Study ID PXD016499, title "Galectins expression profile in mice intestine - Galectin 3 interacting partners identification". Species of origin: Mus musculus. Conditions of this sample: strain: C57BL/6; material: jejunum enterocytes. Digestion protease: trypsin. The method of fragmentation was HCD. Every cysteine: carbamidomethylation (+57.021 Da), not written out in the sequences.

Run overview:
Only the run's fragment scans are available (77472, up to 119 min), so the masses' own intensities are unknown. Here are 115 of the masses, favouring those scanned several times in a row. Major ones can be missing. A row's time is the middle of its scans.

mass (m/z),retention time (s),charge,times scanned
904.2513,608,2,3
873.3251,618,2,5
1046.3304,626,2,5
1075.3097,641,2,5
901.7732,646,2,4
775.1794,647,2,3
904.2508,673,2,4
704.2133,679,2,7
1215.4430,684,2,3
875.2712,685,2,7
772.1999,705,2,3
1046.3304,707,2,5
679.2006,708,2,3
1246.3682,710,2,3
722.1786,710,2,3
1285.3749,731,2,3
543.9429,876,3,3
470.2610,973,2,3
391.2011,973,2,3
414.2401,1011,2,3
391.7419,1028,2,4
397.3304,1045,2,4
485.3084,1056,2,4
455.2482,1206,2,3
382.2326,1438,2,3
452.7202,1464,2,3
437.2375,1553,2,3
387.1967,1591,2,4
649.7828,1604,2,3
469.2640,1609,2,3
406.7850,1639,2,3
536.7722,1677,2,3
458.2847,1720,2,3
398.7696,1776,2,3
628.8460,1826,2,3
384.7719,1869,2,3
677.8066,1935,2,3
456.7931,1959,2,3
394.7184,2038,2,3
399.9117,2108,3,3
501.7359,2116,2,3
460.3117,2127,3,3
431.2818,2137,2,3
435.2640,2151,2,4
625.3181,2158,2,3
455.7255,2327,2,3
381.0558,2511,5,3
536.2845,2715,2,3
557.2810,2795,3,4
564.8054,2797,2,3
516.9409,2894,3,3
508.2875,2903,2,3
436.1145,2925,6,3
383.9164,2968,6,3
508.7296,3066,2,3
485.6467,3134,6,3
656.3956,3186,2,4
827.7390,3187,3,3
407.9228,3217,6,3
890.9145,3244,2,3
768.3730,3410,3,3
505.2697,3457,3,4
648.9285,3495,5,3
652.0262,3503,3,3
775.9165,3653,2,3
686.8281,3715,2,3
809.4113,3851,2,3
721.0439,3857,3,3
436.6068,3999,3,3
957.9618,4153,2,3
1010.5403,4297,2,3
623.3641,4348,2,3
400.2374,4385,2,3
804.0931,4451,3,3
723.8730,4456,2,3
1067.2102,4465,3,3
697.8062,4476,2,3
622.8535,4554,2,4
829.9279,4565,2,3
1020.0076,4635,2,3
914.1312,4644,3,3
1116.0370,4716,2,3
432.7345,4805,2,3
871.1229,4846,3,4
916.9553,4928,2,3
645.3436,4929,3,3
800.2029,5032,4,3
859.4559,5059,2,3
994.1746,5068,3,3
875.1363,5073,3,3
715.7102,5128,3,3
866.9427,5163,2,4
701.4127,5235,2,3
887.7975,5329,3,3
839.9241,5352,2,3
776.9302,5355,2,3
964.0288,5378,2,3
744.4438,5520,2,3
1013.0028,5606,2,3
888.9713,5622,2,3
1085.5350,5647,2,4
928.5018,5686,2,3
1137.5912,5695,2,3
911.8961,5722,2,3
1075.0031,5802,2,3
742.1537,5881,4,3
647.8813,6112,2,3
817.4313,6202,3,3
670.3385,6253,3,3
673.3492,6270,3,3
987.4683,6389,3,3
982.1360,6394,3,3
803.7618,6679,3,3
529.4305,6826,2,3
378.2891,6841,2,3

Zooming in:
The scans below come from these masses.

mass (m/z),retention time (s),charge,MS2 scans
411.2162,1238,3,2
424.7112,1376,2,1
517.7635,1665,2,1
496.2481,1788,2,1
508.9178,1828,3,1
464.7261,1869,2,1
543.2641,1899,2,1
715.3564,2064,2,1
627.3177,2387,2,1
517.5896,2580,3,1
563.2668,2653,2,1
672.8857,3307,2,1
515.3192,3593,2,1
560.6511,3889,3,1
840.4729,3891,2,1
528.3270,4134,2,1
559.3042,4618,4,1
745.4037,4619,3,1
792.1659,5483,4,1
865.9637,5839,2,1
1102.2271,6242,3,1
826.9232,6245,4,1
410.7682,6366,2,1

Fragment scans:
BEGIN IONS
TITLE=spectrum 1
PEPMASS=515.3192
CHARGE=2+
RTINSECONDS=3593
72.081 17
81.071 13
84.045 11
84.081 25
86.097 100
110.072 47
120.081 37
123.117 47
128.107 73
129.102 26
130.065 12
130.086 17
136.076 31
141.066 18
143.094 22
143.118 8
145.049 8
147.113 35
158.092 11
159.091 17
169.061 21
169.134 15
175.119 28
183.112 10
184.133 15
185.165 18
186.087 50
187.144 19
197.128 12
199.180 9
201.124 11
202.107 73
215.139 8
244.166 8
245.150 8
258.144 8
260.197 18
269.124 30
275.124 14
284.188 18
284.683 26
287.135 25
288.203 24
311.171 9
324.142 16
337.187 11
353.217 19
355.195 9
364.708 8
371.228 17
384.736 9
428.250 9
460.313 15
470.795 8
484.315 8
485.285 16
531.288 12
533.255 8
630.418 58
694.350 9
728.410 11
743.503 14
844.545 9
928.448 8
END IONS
What each peak is:
| m/z | ion |
|---|---|
| 84.081 | immonium K-NH3 |
| 86.097 | immonium L/I |
| 129.102 | y1-H2O |
| 130.086 | y1-NH3 |
| 147.113 | y1 |
| 158.092 | a2 |
| 169.061 | b2-NH3 |
| 186.087 | b2 |
| 258.144 | internal GIS |
| 260.197 | y2 |
| 269.124 | b3-H2O |
| 287.135 | b3 |
| 371.228 | internal IGIS |
| 460.313 | y4 |
| 470.795 | y9-H2O++ |
| 630.418 | y6 |
| 743.503 | y7 |
| 844.545 | y8 |
Proposed sequence: ANTIGISLIK, 0.99

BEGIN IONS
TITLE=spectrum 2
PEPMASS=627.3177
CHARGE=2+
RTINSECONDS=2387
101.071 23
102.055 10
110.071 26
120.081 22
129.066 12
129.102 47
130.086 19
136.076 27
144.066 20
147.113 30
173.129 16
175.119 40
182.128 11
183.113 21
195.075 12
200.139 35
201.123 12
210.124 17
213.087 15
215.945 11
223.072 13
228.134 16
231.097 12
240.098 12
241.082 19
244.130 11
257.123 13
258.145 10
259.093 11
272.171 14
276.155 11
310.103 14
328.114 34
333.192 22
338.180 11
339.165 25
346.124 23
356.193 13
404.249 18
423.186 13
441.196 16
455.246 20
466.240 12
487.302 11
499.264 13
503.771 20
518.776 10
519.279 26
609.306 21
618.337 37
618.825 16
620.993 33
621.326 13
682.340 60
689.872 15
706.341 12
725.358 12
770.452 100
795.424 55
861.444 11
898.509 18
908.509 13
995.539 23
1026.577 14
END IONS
What each peak is:
| m/z | ion |
|---|---|
| 102.055 | immonium E |
| 129.102 | y1-H2O |
| 130.086 | y1-NH3 |
| 136.076 | immonium Y |
| 144.066 | a1 |
| 147.113 | y1 |
| 231.097 | a2 |
| 241.082 | b2-H2O |
| 258.145 | y2-H2O |
| 259.093 | b2 |
| 276.155 | y2 |
| 328.114 | b3-H2O |
| 346.124 | b3 |
| 404.249 | y3 |
| 441.196 | b4-H2O |
| 519.279 | y4 |
| 682.340 | y5 |
| 795.424 | y6 |
| 908.509 | y7 |
| 995.539 | y8 |
Proposed sequence: [+42.0106]-ESSLLYDKEK, 0.85 / other, 0.15

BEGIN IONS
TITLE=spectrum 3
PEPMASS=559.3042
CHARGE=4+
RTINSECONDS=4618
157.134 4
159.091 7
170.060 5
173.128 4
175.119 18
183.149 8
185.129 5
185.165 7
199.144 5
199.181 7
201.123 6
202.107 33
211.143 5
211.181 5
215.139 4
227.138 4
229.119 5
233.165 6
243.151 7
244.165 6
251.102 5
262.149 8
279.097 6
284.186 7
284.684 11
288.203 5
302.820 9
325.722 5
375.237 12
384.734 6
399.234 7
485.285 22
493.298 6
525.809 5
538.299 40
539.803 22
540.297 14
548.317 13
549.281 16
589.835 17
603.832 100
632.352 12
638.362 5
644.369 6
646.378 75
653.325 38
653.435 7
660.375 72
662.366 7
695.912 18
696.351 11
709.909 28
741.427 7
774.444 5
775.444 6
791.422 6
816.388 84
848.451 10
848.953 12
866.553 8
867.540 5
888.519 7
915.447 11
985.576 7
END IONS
What each peak is:
| m/z | ion |
|---|---|
| 173.128 | internal LS-CO |
| 175.119 | y1 |
| 183.149 | internal PL-CO |
| 201.123 | internal LS |
| 211.143 | internal PL |
| 251.102 | internal YD-CO |
| 262.149 | y2 |
| 279.097 | internal YD |
| 375.237 | y3 |
| 399.234 | b3 |
| 538.299 | y4 |
| 539.803 | b9++ |
| 603.832 | b10++ |
| 653.325 | y5 |
| 660.375 | b11++ |
| 709.909 | b12++ |
| 816.388 | y6 |
| 848.953 | b14++ |
Proposed sequence: RLEPSERPLQIVYDYLSR, 0.99

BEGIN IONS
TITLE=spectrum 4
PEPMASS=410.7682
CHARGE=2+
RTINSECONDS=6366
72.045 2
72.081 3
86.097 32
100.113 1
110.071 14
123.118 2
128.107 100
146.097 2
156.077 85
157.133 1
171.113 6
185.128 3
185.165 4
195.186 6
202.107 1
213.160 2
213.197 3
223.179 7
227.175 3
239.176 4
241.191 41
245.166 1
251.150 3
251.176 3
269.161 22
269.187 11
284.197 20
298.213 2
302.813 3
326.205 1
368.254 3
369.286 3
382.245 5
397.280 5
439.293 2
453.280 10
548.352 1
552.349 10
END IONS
What each peak is: nothing assigned
Proposed sequence: not identified

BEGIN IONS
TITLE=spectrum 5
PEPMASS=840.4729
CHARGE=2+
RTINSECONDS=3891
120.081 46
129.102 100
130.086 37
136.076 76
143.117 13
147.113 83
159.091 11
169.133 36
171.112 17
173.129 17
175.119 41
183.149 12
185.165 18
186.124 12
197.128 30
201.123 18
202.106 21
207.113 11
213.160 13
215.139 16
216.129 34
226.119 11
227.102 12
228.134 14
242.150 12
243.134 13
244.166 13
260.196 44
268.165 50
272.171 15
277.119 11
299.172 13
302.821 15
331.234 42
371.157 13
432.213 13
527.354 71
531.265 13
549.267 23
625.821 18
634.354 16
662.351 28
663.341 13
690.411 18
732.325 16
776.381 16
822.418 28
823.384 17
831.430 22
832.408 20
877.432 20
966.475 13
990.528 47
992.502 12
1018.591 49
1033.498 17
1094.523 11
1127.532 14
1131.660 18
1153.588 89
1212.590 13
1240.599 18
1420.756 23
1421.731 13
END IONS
What each peak is:
| m/z | ion |
|---|---|
| 120.081 | immonium F |
| 129.102 | y1-H2O |
| 130.086 | y1-NH3 |
| 136.076 | immonium Y |
| 143.117 | internal IG-CO |
| 147.113 | y1 |
| 169.133 | internal PV-CO |
| 171.112 | internal IG |
| 186.124 | b2 |
| 197.128 | internal PV |
| 215.139 | internal TI |
| 228.134 | internal IGG |
| 243.134 | internal EI |
| 260.196 | y2 |
| 268.165 | internal PVA |
| 277.119 | internal FE |
| 331.234 | y3 |
| 527.354 | y5 |
| 549.267 | b5 |
| 625.821 | b12++ |
| 634.354 | a6 |
| 662.351 | b6 |
| 690.411 | y6 |
| 776.381 | b8 |
| 877.432 | b9 |
| 990.528 | b10 |
| 1018.591 | y10 |
| 1131.660 | y11 |
| 1153.588 | b11 |
| 1420.756 | b14 |
Proposed sequence: KGSFEIGGTIYPVAIK, 0.98

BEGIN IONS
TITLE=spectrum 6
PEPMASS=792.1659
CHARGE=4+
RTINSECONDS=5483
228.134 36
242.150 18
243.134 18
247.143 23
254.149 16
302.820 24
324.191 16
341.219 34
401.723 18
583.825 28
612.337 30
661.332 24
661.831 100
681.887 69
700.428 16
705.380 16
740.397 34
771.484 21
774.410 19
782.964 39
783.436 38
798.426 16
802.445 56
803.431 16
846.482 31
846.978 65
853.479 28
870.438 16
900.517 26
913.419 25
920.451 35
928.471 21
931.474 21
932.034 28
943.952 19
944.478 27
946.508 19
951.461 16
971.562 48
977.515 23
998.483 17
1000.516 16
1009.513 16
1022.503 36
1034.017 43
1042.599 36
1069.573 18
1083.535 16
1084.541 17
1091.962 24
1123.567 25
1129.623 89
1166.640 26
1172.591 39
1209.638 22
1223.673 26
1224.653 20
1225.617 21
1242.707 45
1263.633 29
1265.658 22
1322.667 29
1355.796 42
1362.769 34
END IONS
What each peak is:
| m/z | ion |
|---|---|
| 242.150 | b2 |
| 401.723 | y8++ |
| 705.380 | y7 |
| 740.397 | b8 |
| 802.445 | y8 |
| 853.479 | b9 |
| 920.451 | y18++ |
| 931.474 | y9 |
| 1034.017 | y21++ |
| 1083.535 | y22++ |
| 1263.633 | y12 |
Proposed sequence: IQAAGGIELFVGGIGPDGHIAFNEPGSSLVSR, 0.90

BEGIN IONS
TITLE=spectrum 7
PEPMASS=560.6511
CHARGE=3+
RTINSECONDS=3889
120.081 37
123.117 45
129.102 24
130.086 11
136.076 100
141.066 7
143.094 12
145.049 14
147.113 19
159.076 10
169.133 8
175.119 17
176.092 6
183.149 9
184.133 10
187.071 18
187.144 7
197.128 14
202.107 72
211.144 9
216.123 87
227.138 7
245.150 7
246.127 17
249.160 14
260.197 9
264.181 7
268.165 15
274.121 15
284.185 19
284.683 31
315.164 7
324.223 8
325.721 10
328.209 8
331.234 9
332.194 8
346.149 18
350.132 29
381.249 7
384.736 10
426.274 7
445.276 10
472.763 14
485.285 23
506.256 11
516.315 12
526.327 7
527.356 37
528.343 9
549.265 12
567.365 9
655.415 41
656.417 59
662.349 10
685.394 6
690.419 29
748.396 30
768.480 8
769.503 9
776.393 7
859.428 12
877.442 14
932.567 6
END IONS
Same neutral mass as scan 5, in a different charge state and at about the same time. The peaks in common include that scan's b6, b8, b9, y1, y2, y3, y5 and y6.
What each peak is:
| m/z | ion |
|---|---|
| 120.081 | immonium F |
| 129.102 | y1-H2O |
| 130.086 | y1-NH3 |
| 136.076 | immonium Y |
| 147.113 | y1 |
| 260.197 | y2 |
| 264.181 | y5++ |
| 268.165 | internal PVA |
| 331.234 | y3 |
| 381.249 | internal PVAI |
| 527.356 | y5 |
| 549.265 | b5 |
| 662.349 | b6 |
| 690.419 | y6 |
| 748.396 | a8 |
| 776.393 | b8 |
| 859.428 | b9-H2O |
| 877.442 | b9 |
Proposed sequence: KGSFEIGGTIYPVAIK, 0.99
Probable second peptide in the scan: GEYLPLLQGK, 2+, precursor 559.32. Ions: b2 187.071, y3 332.194, b3 350.132, y4 445.276, y6 655.415

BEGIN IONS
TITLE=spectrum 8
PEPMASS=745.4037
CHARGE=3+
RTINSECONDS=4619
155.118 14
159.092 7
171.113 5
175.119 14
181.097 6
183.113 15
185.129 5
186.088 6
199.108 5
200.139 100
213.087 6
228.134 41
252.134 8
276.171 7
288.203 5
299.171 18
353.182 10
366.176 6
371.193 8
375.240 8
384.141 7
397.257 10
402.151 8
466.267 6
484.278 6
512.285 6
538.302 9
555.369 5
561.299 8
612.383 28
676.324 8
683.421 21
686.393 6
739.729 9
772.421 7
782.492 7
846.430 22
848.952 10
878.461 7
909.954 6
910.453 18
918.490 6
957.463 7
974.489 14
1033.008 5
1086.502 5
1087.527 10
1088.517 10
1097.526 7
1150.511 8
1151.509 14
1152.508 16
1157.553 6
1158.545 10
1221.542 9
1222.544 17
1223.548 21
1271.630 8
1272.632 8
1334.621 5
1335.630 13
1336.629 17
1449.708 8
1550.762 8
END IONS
Same neutral mass as scan 3, at another charge and at about the same time. Shared peaks include scan 3's b14++, y1, y3 and y4.
What each peak is:
| m/z | ion |
|---|---|
| 175.119 | y1 |
| 375.240 | y3 |
| 538.302 | y4 |
| 739.729 | p-NH3+++ |
| 848.952 | b14++ |
| 918.490 | y15++ |
| 974.489 | y16-NH3++ |
Proposed sequence: RLEPSERPLQIVYDYLSR, 0.60 / other, 0.40
Probable second peptide in the scan: FKVPDVPQGTETPHTWGWEVAGGPILR, 4+, precursor 744.39. Ions: b2 276.171, y2 288.203, y6 612.383, y7 683.421, b6 686.393, y8 782.492

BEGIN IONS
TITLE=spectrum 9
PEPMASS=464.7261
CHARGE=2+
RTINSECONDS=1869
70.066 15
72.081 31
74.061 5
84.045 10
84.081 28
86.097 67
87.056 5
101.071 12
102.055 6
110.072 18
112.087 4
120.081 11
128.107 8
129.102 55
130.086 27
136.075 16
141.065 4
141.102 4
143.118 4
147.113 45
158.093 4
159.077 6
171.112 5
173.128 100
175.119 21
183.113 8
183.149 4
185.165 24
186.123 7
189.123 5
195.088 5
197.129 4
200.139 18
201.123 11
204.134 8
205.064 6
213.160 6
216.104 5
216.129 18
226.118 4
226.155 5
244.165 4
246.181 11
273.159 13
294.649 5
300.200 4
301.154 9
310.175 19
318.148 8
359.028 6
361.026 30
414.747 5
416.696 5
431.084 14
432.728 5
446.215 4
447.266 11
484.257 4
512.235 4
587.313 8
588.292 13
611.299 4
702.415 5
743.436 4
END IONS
What each peak is:
| m/z | ion |
|---|---|
| 72.081 | immonium V |
| 84.081 | immonium K-NH3 |
| 86.097 | immonium L/I |
| 129.102 | y1-H2O |
| 130.086 | y1-NH3 |
| 136.075 | immonium Y |
| 141.065 | b2-CH4SO |
| 147.113 | y1 |
| 205.064 | b2 |
| 310.175 | y2 |
| 318.148 | b3 |
| 432.728 | p-CH4SO++ |
| 512.235 | y4 |
| 611.299 | y5 |
Proposed sequence: M[+15.9949]GIVSDYK, 0.98

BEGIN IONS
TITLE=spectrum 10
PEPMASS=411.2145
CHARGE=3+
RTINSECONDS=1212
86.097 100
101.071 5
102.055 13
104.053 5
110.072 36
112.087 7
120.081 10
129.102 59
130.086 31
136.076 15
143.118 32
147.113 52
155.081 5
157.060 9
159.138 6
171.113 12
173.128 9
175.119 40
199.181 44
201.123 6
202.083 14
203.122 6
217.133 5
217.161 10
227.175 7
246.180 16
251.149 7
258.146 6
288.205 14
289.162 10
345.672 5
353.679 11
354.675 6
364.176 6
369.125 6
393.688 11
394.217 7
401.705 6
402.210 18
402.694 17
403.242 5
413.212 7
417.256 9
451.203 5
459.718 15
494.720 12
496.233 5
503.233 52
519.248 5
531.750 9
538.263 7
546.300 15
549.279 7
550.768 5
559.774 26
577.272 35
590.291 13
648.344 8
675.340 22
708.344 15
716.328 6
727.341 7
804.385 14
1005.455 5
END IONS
What each peak is:
| m/z | ion |
|---|---|
| 86.097 | immonium L/I |
| 102.055 | immonium E |
| 112.087 | immonium R-NH3 |
| 173.128 | internal LS-CO |
| 175.119 | y1 |
| 199.181 | a2 |
| 201.123 | internal LS |
| 202.083 | internal SN |
| 227.175 | b2 |
| 258.146 | internal EK |
| 289.162 | y2 |
| 393.688 | y6-H2O++ |
| 402.694 | y6++ |
| 417.256 | y3 |
| 451.203 | y7-NH3++ |
| 459.718 | y7++ |
| 494.720 | y8-NH3++ |
| 503.233 | y8++ |
| 546.300 | y4 |
| 550.768 | y9-H2O++ |
| 559.774 | y9++ |
| 675.340 | y5 |
| 804.385 | y6 |
| 1005.455 | y8 |
Proposed sequence: LLSNEEEKNR, 0.99

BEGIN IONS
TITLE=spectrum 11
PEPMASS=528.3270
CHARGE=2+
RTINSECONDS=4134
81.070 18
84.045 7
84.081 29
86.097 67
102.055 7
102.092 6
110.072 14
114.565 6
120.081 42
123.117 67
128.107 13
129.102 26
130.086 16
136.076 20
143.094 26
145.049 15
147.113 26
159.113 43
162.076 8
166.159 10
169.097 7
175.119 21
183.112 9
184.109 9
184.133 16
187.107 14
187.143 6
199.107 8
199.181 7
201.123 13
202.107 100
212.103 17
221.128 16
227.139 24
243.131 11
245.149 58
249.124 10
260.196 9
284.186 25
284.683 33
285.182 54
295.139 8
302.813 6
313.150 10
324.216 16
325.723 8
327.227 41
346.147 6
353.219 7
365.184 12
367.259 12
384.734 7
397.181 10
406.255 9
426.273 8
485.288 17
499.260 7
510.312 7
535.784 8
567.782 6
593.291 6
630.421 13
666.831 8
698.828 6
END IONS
What each peak is:
| m/z | ion |
|---|---|
| 84.081 | immonium K-NH3 |
| 86.097 | immonium L/I |
| 129.102 | y1-H2O |
| 130.086 | y1-NH3 |
| 147.113 | y1 |
| 184.109 | a2 |
| 212.103 | b2 |
| 260.196 | y2 |
| 295.139 | b3-H2O |
| 313.150 | b3 |
| 630.421 | y6 |
Proposed sequence: [+26.0157]-ANTIGISLIK, 0.40 / other, 0.60

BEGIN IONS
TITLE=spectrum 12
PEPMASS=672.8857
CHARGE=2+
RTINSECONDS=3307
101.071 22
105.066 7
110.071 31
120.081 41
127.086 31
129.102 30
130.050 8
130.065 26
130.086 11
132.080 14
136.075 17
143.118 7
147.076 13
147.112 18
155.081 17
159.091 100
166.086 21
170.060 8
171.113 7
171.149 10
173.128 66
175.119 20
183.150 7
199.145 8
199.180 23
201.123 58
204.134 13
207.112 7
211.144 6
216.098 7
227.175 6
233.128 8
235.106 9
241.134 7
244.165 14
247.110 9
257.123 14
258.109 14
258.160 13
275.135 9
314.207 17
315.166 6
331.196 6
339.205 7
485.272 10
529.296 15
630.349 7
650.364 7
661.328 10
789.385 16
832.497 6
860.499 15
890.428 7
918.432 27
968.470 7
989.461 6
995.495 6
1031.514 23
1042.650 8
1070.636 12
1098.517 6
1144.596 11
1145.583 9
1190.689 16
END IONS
What each peak is:
| m/z | ion |
|---|---|
| 101.071 | immonium Q |
| 127.086 | a2 |
| 130.050 | y1-NH3 |
| 147.076 | y1 |
| 155.081 | b2 |
| 257.123 | y2-H2O |
| 258.109 | y2-NH3 |
| 275.135 | y2 |
| 485.272 | y4 |
| 650.364 | b6 |
| 860.499 | b8 |
| 1070.636 | b10 |
| 1190.689 | y10 |
Proposed sequence: GPPLERPLPIQQ, 0.80 / other, 0.20

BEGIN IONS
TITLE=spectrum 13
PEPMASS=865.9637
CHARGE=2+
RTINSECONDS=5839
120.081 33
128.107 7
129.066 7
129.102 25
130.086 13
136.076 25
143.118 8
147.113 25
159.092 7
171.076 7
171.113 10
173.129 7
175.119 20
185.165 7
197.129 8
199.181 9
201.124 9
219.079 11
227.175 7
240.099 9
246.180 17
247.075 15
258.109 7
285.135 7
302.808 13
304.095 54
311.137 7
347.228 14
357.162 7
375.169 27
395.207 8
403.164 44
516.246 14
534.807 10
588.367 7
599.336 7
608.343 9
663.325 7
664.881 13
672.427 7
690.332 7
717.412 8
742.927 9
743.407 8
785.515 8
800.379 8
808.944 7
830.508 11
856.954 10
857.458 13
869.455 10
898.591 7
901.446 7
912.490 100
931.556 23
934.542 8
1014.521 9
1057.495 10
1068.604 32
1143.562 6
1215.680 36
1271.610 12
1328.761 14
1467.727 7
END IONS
What each peak is:
| m/z | ion |
|---|---|
| 120.081 | immonium F |
| 129.102 | y1-H2O |
| 130.086 | y1-NH3 |
| 147.113 | y1 |
| 173.129 | internal TV-CO |
| 201.124 | internal TV |
| 219.079 | a2 |
| 240.099 | internal EQ-H2O |
| 246.180 | y2 |
| 247.075 | b2 |
| 258.109 | internal EQ |
| 285.135 | internal FH |
| 304.095 | b3 |
| 347.228 | y3 |
| 375.169 | a4 |
| 403.164 | b4 |
| 516.246 | b5 |
| 534.807 | y9++ |
| 588.367 | y5 |
| 599.336 | y10-H2O++ |
| 608.343 | y10++ |
| 663.325 | b6 |
| 664.881 | y11++ |
| 717.412 | y6 |
| 742.927 | y13++ |
| 800.379 | b7 |
| 830.508 | y7 |
| 856.954 | p-H2O++ |
| 857.458 | p-NH3++ |
| 931.556 | y8 |
| 1014.521 | b9 |
| 1068.604 | y9 |
| 1143.562 | b10 |
| 1215.680 | y10 |
| 1271.610 | b11 |
| 1328.761 | y11 |
| 1467.727 | b13-H2O |
Proposed sequence: DMGVIFHTIEQLTVK, 0.99

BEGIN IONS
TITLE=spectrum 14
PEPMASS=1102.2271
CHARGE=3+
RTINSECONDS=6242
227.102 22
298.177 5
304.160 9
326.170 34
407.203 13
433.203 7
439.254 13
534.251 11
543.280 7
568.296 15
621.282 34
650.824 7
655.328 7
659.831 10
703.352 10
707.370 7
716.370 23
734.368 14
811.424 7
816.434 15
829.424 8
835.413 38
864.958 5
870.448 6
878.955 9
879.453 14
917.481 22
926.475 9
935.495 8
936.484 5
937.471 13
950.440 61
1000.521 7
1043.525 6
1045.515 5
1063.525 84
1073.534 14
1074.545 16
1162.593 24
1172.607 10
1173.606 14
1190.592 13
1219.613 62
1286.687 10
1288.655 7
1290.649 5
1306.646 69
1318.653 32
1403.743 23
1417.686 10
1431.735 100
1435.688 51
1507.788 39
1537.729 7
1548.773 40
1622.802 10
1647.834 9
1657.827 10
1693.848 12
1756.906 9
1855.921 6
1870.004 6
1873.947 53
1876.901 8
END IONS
What each peak is:
| m/z | ion |
|---|---|
| 227.102 | internal PE |
| 304.160 | y2 |
| 326.170 | internal PEV |
| 407.203 | b3 |
| 433.203 | y3 |
| 439.254 | internal LPEV |
| 534.251 | y4 |
| 543.280 | b9-H2O++ |
| 568.296 | internal PEVLE |
| 621.282 | y5 |
| 650.824 | b11-H2O++ |
| 655.328 | internal PEVLES |
| 659.831 | b11++ |
| 703.352 | b6 |
| 707.370 | b12-H2O++ |
| 716.370 | b12++ |
| 734.368 | y6 |
| 816.434 | b7 |
| 829.424 | b14++ |
| 835.413 | y7 |
| 870.448 | b15-NH3++ |
| 878.955 | b15++ |
| 879.453 | b15++ M+1 |
| 917.481 | b8 |
| 935.495 | b16++ |
| 937.471 | y17++ |
| 950.440 | y8 |
| 1043.525 | b18++ |
| 1045.515 | y9-H2O |
| 1063.525 | y9 |
| 1162.593 | y10 |
| 1190.592 | b10 |
| 1219.613 | y11 |
| 1290.649 | a11 |
| 1306.646 | y12 |
| 1318.653 | b11 |
| 1403.743 | a12 |
| 1417.686 | y13-H2O |
| 1431.735 | b12 |
| 1435.688 | y13 |
| 1548.773 | y14 |
| 1647.834 | y15 |
| 1657.827 | b14 |
| 1756.906 | b15 |
| 1855.921 | y17-H2O |
| 1873.947 | y17 |
Proposed sequence: SYRPAQLTWSQLPEVLESGVLDTLSTEER, 0.99

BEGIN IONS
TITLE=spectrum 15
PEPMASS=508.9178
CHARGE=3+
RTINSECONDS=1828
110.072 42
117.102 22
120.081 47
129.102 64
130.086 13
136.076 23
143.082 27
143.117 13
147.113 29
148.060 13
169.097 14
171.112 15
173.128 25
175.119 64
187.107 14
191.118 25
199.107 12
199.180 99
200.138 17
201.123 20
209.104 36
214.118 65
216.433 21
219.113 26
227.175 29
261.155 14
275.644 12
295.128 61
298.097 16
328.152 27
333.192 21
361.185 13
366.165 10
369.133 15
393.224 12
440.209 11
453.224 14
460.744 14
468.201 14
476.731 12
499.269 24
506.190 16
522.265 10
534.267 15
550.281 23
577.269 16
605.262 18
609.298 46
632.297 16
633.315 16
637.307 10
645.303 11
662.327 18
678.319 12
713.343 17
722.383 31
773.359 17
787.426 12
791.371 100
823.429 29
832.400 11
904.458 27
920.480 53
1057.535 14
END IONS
What each peak is:
| m/z | ion |
|---|---|
| 110.072 | immonium H |
| 120.081 | immonium F |
| 175.119 | y1 |
| 369.133 | internal CHA |
| 393.224 | y3 |
| 440.209 | a4 |
| 460.744 | y8++ |
| 468.201 | b4 |
| 506.190 | internal CHAH |
| 522.265 | y4 |
| 577.269 | a5 |
| 605.262 | b5 |
| 609.298 | y5 |
| 633.315 | y11++ |
| 713.343 | y12++ |
| 722.383 | y6 |
| 823.429 | y7 |
| 920.480 | y8 |
| 1057.535 | y9 |
Proposed sequence: VCHAHPTLSEAFR, 0.99

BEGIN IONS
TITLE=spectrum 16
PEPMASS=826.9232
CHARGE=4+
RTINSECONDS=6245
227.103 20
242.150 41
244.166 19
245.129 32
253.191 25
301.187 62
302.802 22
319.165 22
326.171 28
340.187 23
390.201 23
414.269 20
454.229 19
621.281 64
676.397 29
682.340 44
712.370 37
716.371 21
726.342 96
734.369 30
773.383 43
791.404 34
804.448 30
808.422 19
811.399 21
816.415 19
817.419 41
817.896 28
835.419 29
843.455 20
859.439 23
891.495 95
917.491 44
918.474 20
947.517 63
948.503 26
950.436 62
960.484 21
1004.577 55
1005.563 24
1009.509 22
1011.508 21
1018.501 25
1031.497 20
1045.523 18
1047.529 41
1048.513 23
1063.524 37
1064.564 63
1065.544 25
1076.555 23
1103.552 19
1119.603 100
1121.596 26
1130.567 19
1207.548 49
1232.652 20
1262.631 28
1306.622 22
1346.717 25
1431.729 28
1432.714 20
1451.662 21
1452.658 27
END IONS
The same neutral mass as scan 14, in a different charge state and at about the same time. The peaks in common include scan 14's b8, b12, b12++, y5, y6, y7, y8 and y9.
What each peak is:
| m/z | ion |
|---|---|
| 621.281 | y5 |
| 716.371 | b12++ |
| 734.369 | y6 |
| 817.419 | y7-H2O |
| 835.419 | y7 |
| 917.491 | b8 |
| 950.436 | y8 |
| 1045.523 | y9-H2O |
| 1063.524 | y9 |
| 1103.552 | b9 |
| 1121.596 | b20++ |
| 1431.729 | b12 |
Proposed sequence: SYRPAQLTWSQLPEVLESGVLDTLSTEER, 0.90
Probable second peptide in the scan: LQTSVDFPLENLDLSQYVIGPK, 3+, precursor 826.10. Ions: b2 242.150, y2 244.166, y3 301.187, y4 414.269, y6 676.397, y8 891.495, y9 1004.577, y10 1119.603, b10 1130.567

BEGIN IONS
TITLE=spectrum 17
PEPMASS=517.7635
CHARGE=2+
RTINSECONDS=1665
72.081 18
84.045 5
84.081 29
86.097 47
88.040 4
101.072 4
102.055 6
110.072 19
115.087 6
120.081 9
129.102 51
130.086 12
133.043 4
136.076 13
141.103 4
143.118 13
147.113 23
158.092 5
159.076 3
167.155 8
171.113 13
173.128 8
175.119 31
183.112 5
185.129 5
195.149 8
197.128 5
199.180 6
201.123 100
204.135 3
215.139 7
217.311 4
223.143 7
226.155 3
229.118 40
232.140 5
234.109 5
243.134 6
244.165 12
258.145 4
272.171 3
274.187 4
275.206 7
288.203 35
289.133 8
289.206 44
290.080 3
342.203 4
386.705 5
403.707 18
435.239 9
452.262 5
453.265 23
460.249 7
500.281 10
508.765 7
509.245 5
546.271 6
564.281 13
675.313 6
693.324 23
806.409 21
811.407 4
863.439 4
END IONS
What each peak is:
| m/z | ion |
|---|---|
| 84.045 | immonium E-H2O |
| 84.081 | immonium K-NH3 |
| 86.097 | immonium L/I |
| 88.040 | a1 |
| 102.055 | immonium E |
| 129.102 | y1-H2O |
| 130.086 | y1-NH3 |
| 133.043 | immonium C(cam) |
| 147.113 | y1 |
| 201.123 | a2 |
| 215.139 | internal LE-CO |
| 229.118 | b2 |
| 243.134 | internal LE |
| 275.206 | y2 |
| 289.133 | internal CK |
| 290.080 | internal EC |
| 342.203 | b3 |
| 403.707 | y6++ |
| 435.239 | y3 |
| 460.249 | y7++ |
| 509.245 | p-NH3++ |
| 546.271 | y4-H2O |
| 564.281 | y4 |
| 675.313 | y5-H2O |
| 693.324 | y5 |
| 806.409 | y6 |
Proposed sequence: DLLEECKK, 0.99

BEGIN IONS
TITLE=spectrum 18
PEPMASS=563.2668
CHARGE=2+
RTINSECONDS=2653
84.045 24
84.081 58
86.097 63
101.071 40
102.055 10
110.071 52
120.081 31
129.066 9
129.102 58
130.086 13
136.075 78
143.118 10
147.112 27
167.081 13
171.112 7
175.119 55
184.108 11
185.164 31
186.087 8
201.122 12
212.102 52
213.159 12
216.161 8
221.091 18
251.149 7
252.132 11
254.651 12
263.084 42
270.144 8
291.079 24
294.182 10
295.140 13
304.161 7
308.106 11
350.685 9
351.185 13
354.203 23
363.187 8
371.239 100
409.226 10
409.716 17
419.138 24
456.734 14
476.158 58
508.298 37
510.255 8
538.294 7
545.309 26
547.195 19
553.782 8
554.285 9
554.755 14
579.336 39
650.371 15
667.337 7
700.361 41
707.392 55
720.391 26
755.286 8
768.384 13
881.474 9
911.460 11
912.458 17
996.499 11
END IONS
What each peak is: nothing assigned
Proposed sequence: none found

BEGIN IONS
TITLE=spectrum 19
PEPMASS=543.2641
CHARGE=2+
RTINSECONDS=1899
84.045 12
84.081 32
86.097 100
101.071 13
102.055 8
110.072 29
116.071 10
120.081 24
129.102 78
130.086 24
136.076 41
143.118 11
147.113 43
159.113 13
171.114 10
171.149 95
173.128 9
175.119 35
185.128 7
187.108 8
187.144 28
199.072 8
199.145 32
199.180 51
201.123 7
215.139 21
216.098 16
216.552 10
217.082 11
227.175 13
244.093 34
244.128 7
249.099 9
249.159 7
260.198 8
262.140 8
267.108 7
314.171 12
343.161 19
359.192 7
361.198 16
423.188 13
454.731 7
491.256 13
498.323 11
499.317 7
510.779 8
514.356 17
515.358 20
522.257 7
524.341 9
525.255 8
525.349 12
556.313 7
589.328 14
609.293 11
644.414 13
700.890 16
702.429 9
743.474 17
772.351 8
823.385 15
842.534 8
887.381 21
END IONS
What each peak is:
| m/z | ion |
|---|---|
| 84.045 | immonium E-H2O |
| 84.081 | immonium K-NH3 |
| 102.055 | immonium E |
| 129.102 | y1-H2O |
| 130.086 | y1-NH3 |
| 136.076 | immonium Y |
| 147.113 | y1 |
| 171.149 | a2 |
| 199.145 | b2 |
| 314.171 | b3 |
| 359.192 | y3-CH4SO |
| 423.188 | y3 |
| 522.257 | y4 |
| 609.293 | y5 |
| 772.351 | y6 |
| 823.385 | y7-CH4SO |
| 887.381 | y7 |
Proposed sequence: VVDYSVM[+15.9949]EK, 0.99

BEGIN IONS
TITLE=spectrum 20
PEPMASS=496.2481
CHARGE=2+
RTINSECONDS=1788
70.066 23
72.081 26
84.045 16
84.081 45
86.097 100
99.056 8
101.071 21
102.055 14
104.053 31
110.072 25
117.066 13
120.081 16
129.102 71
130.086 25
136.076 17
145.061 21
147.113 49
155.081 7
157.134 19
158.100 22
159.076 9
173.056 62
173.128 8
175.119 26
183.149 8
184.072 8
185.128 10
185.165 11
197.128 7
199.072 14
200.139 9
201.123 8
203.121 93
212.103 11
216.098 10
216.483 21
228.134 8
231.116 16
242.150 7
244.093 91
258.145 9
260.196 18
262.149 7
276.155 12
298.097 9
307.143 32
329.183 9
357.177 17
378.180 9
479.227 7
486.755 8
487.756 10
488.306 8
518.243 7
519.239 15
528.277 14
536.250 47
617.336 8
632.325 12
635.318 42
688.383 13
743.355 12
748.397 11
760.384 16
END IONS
What each peak is:
| m/z | ion |
|---|---|
| 72.081 | immonium V |
| 84.081 | immonium K-NH3 |
| 86.097 | immonium L/I |
| 129.102 | y1-H2O |
| 130.086 | y1-NH3 |
| 145.061 | a2 |
| 147.113 | y1 |
| 157.134 | internal AI-CO |
| 159.076 | internal GT |
| 173.056 | b2 |
| 185.128 | internal AI |
| 216.098 | a3 |
| 242.150 | internal GAI |
| 244.093 | b3 |
| 258.145 | internal VGT |
| 307.143 | y2 |
| 329.183 | a4 |
| 357.177 | b4 |
| 378.180 | y3 |
| 479.227 | y4 |
| 518.243 | y5-H2O |
| 536.250 | y5 |
| 635.318 | y6 |
| 748.397 | y7 |
Proposed sequence: DGAIVGTACK, 0.99

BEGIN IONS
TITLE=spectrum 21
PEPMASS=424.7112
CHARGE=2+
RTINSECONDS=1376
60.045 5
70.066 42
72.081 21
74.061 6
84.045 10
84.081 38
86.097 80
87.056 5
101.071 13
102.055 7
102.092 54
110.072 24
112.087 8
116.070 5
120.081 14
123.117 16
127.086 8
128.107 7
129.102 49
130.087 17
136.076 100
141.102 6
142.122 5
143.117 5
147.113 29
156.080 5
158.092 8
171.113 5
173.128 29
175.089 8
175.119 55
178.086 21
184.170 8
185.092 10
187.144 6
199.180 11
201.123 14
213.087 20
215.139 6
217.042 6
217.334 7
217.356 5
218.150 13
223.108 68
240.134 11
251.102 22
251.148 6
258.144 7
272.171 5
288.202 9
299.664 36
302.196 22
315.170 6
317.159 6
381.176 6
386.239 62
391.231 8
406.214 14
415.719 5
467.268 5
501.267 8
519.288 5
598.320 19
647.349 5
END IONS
What each peak is:
| m/z | ion |
|---|---|
| 60.045 | immonium S |
| 70.066 | immonium P |
| 84.081 | immonium K-NH3 |
| 129.102 | y1-H2O |
| 130.087 | y1-NH3 |
| 136.076 | immonium Y |
| 147.113 | y1 |
| 201.123 | y2-NH3 |
| 218.150 | y2 |
| 223.108 | a2 |
| 240.134 | internal PAA |
| 251.102 | b2 |
| 299.664 | y6++ |
| 381.176 | internal PDPA |
| 386.239 | y4 |
| 501.267 | y5 |
| 598.320 | y6 |
Proposed sequence: YSPDPAAK, 0.80 / other, 0.20

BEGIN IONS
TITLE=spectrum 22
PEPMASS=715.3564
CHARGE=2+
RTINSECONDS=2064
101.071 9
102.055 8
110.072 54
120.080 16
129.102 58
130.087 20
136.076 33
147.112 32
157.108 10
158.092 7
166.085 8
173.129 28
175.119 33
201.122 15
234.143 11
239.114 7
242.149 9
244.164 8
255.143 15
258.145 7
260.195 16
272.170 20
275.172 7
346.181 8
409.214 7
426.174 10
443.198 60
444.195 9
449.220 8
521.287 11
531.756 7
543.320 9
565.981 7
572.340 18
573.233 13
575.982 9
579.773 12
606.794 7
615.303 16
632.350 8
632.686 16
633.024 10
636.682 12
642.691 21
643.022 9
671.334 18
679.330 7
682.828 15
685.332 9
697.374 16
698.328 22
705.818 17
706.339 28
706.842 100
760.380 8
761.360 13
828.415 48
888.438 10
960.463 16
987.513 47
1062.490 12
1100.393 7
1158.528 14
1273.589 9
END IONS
What each peak is:
| m/z | ion |
|---|---|
| 110.072 | immonium H |
| 120.080 | immonium F |
| 157.108 | y1-H2O |
| 158.092 | y1-NH3 |
| 175.119 | y1 |
| 255.143 | y2-NH3 |
| 272.170 | y2 |
| 409.214 | y6++ |
| 426.174 | b4-NH3 |
| 443.198 | b4 |
| 449.220 | b8++ |
| 579.773 | b10++ |
| 706.339 | p-H2O++ |
| 706.842 | p-NH3++ |
| 760.380 | b7 |
| 888.438 | y7 |
| 987.513 | y8 |
| 1158.528 | b10 |
| 1273.589 | y11 |
Proposed sequence: RGNDVAFHFNPR, 0.99

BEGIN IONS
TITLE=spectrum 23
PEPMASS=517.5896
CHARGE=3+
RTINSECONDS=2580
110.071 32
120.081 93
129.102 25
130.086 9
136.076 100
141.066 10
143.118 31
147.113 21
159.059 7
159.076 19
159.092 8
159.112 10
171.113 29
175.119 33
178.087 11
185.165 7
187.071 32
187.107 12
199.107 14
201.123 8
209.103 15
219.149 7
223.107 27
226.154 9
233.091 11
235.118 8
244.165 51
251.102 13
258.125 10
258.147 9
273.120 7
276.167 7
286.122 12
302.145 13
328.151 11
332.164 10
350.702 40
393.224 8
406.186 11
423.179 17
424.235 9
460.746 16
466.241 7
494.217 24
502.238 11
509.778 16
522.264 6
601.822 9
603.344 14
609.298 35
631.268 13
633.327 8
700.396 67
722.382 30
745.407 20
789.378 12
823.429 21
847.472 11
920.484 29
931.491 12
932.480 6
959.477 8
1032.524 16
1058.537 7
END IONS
Against scan 15, the neutral mass is about 26.02 Da heavier. The peaks in common include that scan's y3, y4, y5, y6, y7, y8, y8++ and y11++. Shifted by that mass: that scan's b4 to 494.217, b5 to 631.268.
What each peak is:
| m/z | ion |
|---|---|
| 110.071 | immonium H |
| 120.081 | immonium F |
| 175.119 | y1 |
| 258.125 | a2 |
| 286.122 | b2 |
| 393.224 | y3 |
| 406.186 | b7-H2O++ |
| 423.179 | b3 |
| 460.746 | y8++ |
| 494.217 | b4 |
| 522.264 | y4 |
| 609.298 | y5 |
| 631.268 | b5 |
| 633.327 | y11++ |
| 722.382 | y6 |
| 823.429 | y7 |
| 920.484 | y8 |
Proposed sequence: [+26.0157]-VCHAHPTLSEAFR, 0.90

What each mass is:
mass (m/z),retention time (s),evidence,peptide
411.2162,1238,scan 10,LLSNEEEKNR
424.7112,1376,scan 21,YSPDPAAK (uncertain)
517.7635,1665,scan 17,DLLEECKK
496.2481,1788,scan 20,DGAIVGTACK
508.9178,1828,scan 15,VCHAHPTLSEAFR
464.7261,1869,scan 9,M[+15.9949]GIVSDYK
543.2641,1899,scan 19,VVDYSVM[+15.9949]EK
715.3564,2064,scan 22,RGNDVAFHFNPR
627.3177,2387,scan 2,[+42.0106]-ESSLLYDKEK
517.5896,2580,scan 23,[+26.0157]-VCHAHPTLSEAFR
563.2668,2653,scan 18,unknown
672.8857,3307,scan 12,GPPLERPLPIQQ (uncertain)
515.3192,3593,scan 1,ANTIGISLIK
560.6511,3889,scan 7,KGSFEIGGTIYPVAIK
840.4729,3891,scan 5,KGSFEIGGTIYPVAIK
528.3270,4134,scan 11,[+26.0157]-ANTIGISLIK (only a guess)
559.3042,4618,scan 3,RLEPSERPLQIVYDYLSR
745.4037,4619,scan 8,RLEPSERPLQIVYDYLSR (uncertain)
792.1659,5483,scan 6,IQAAGGIELFVGGIGPDGHIAFNEPGSSLVSR
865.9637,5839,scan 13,DMGVIFHTIEQLTVK
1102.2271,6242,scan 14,SYRPAQLTWSQLPEVLESGVLDTLSTEER
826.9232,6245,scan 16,SYRPAQLTWSQLPEVLESGVLDTLSTEER
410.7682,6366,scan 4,unknown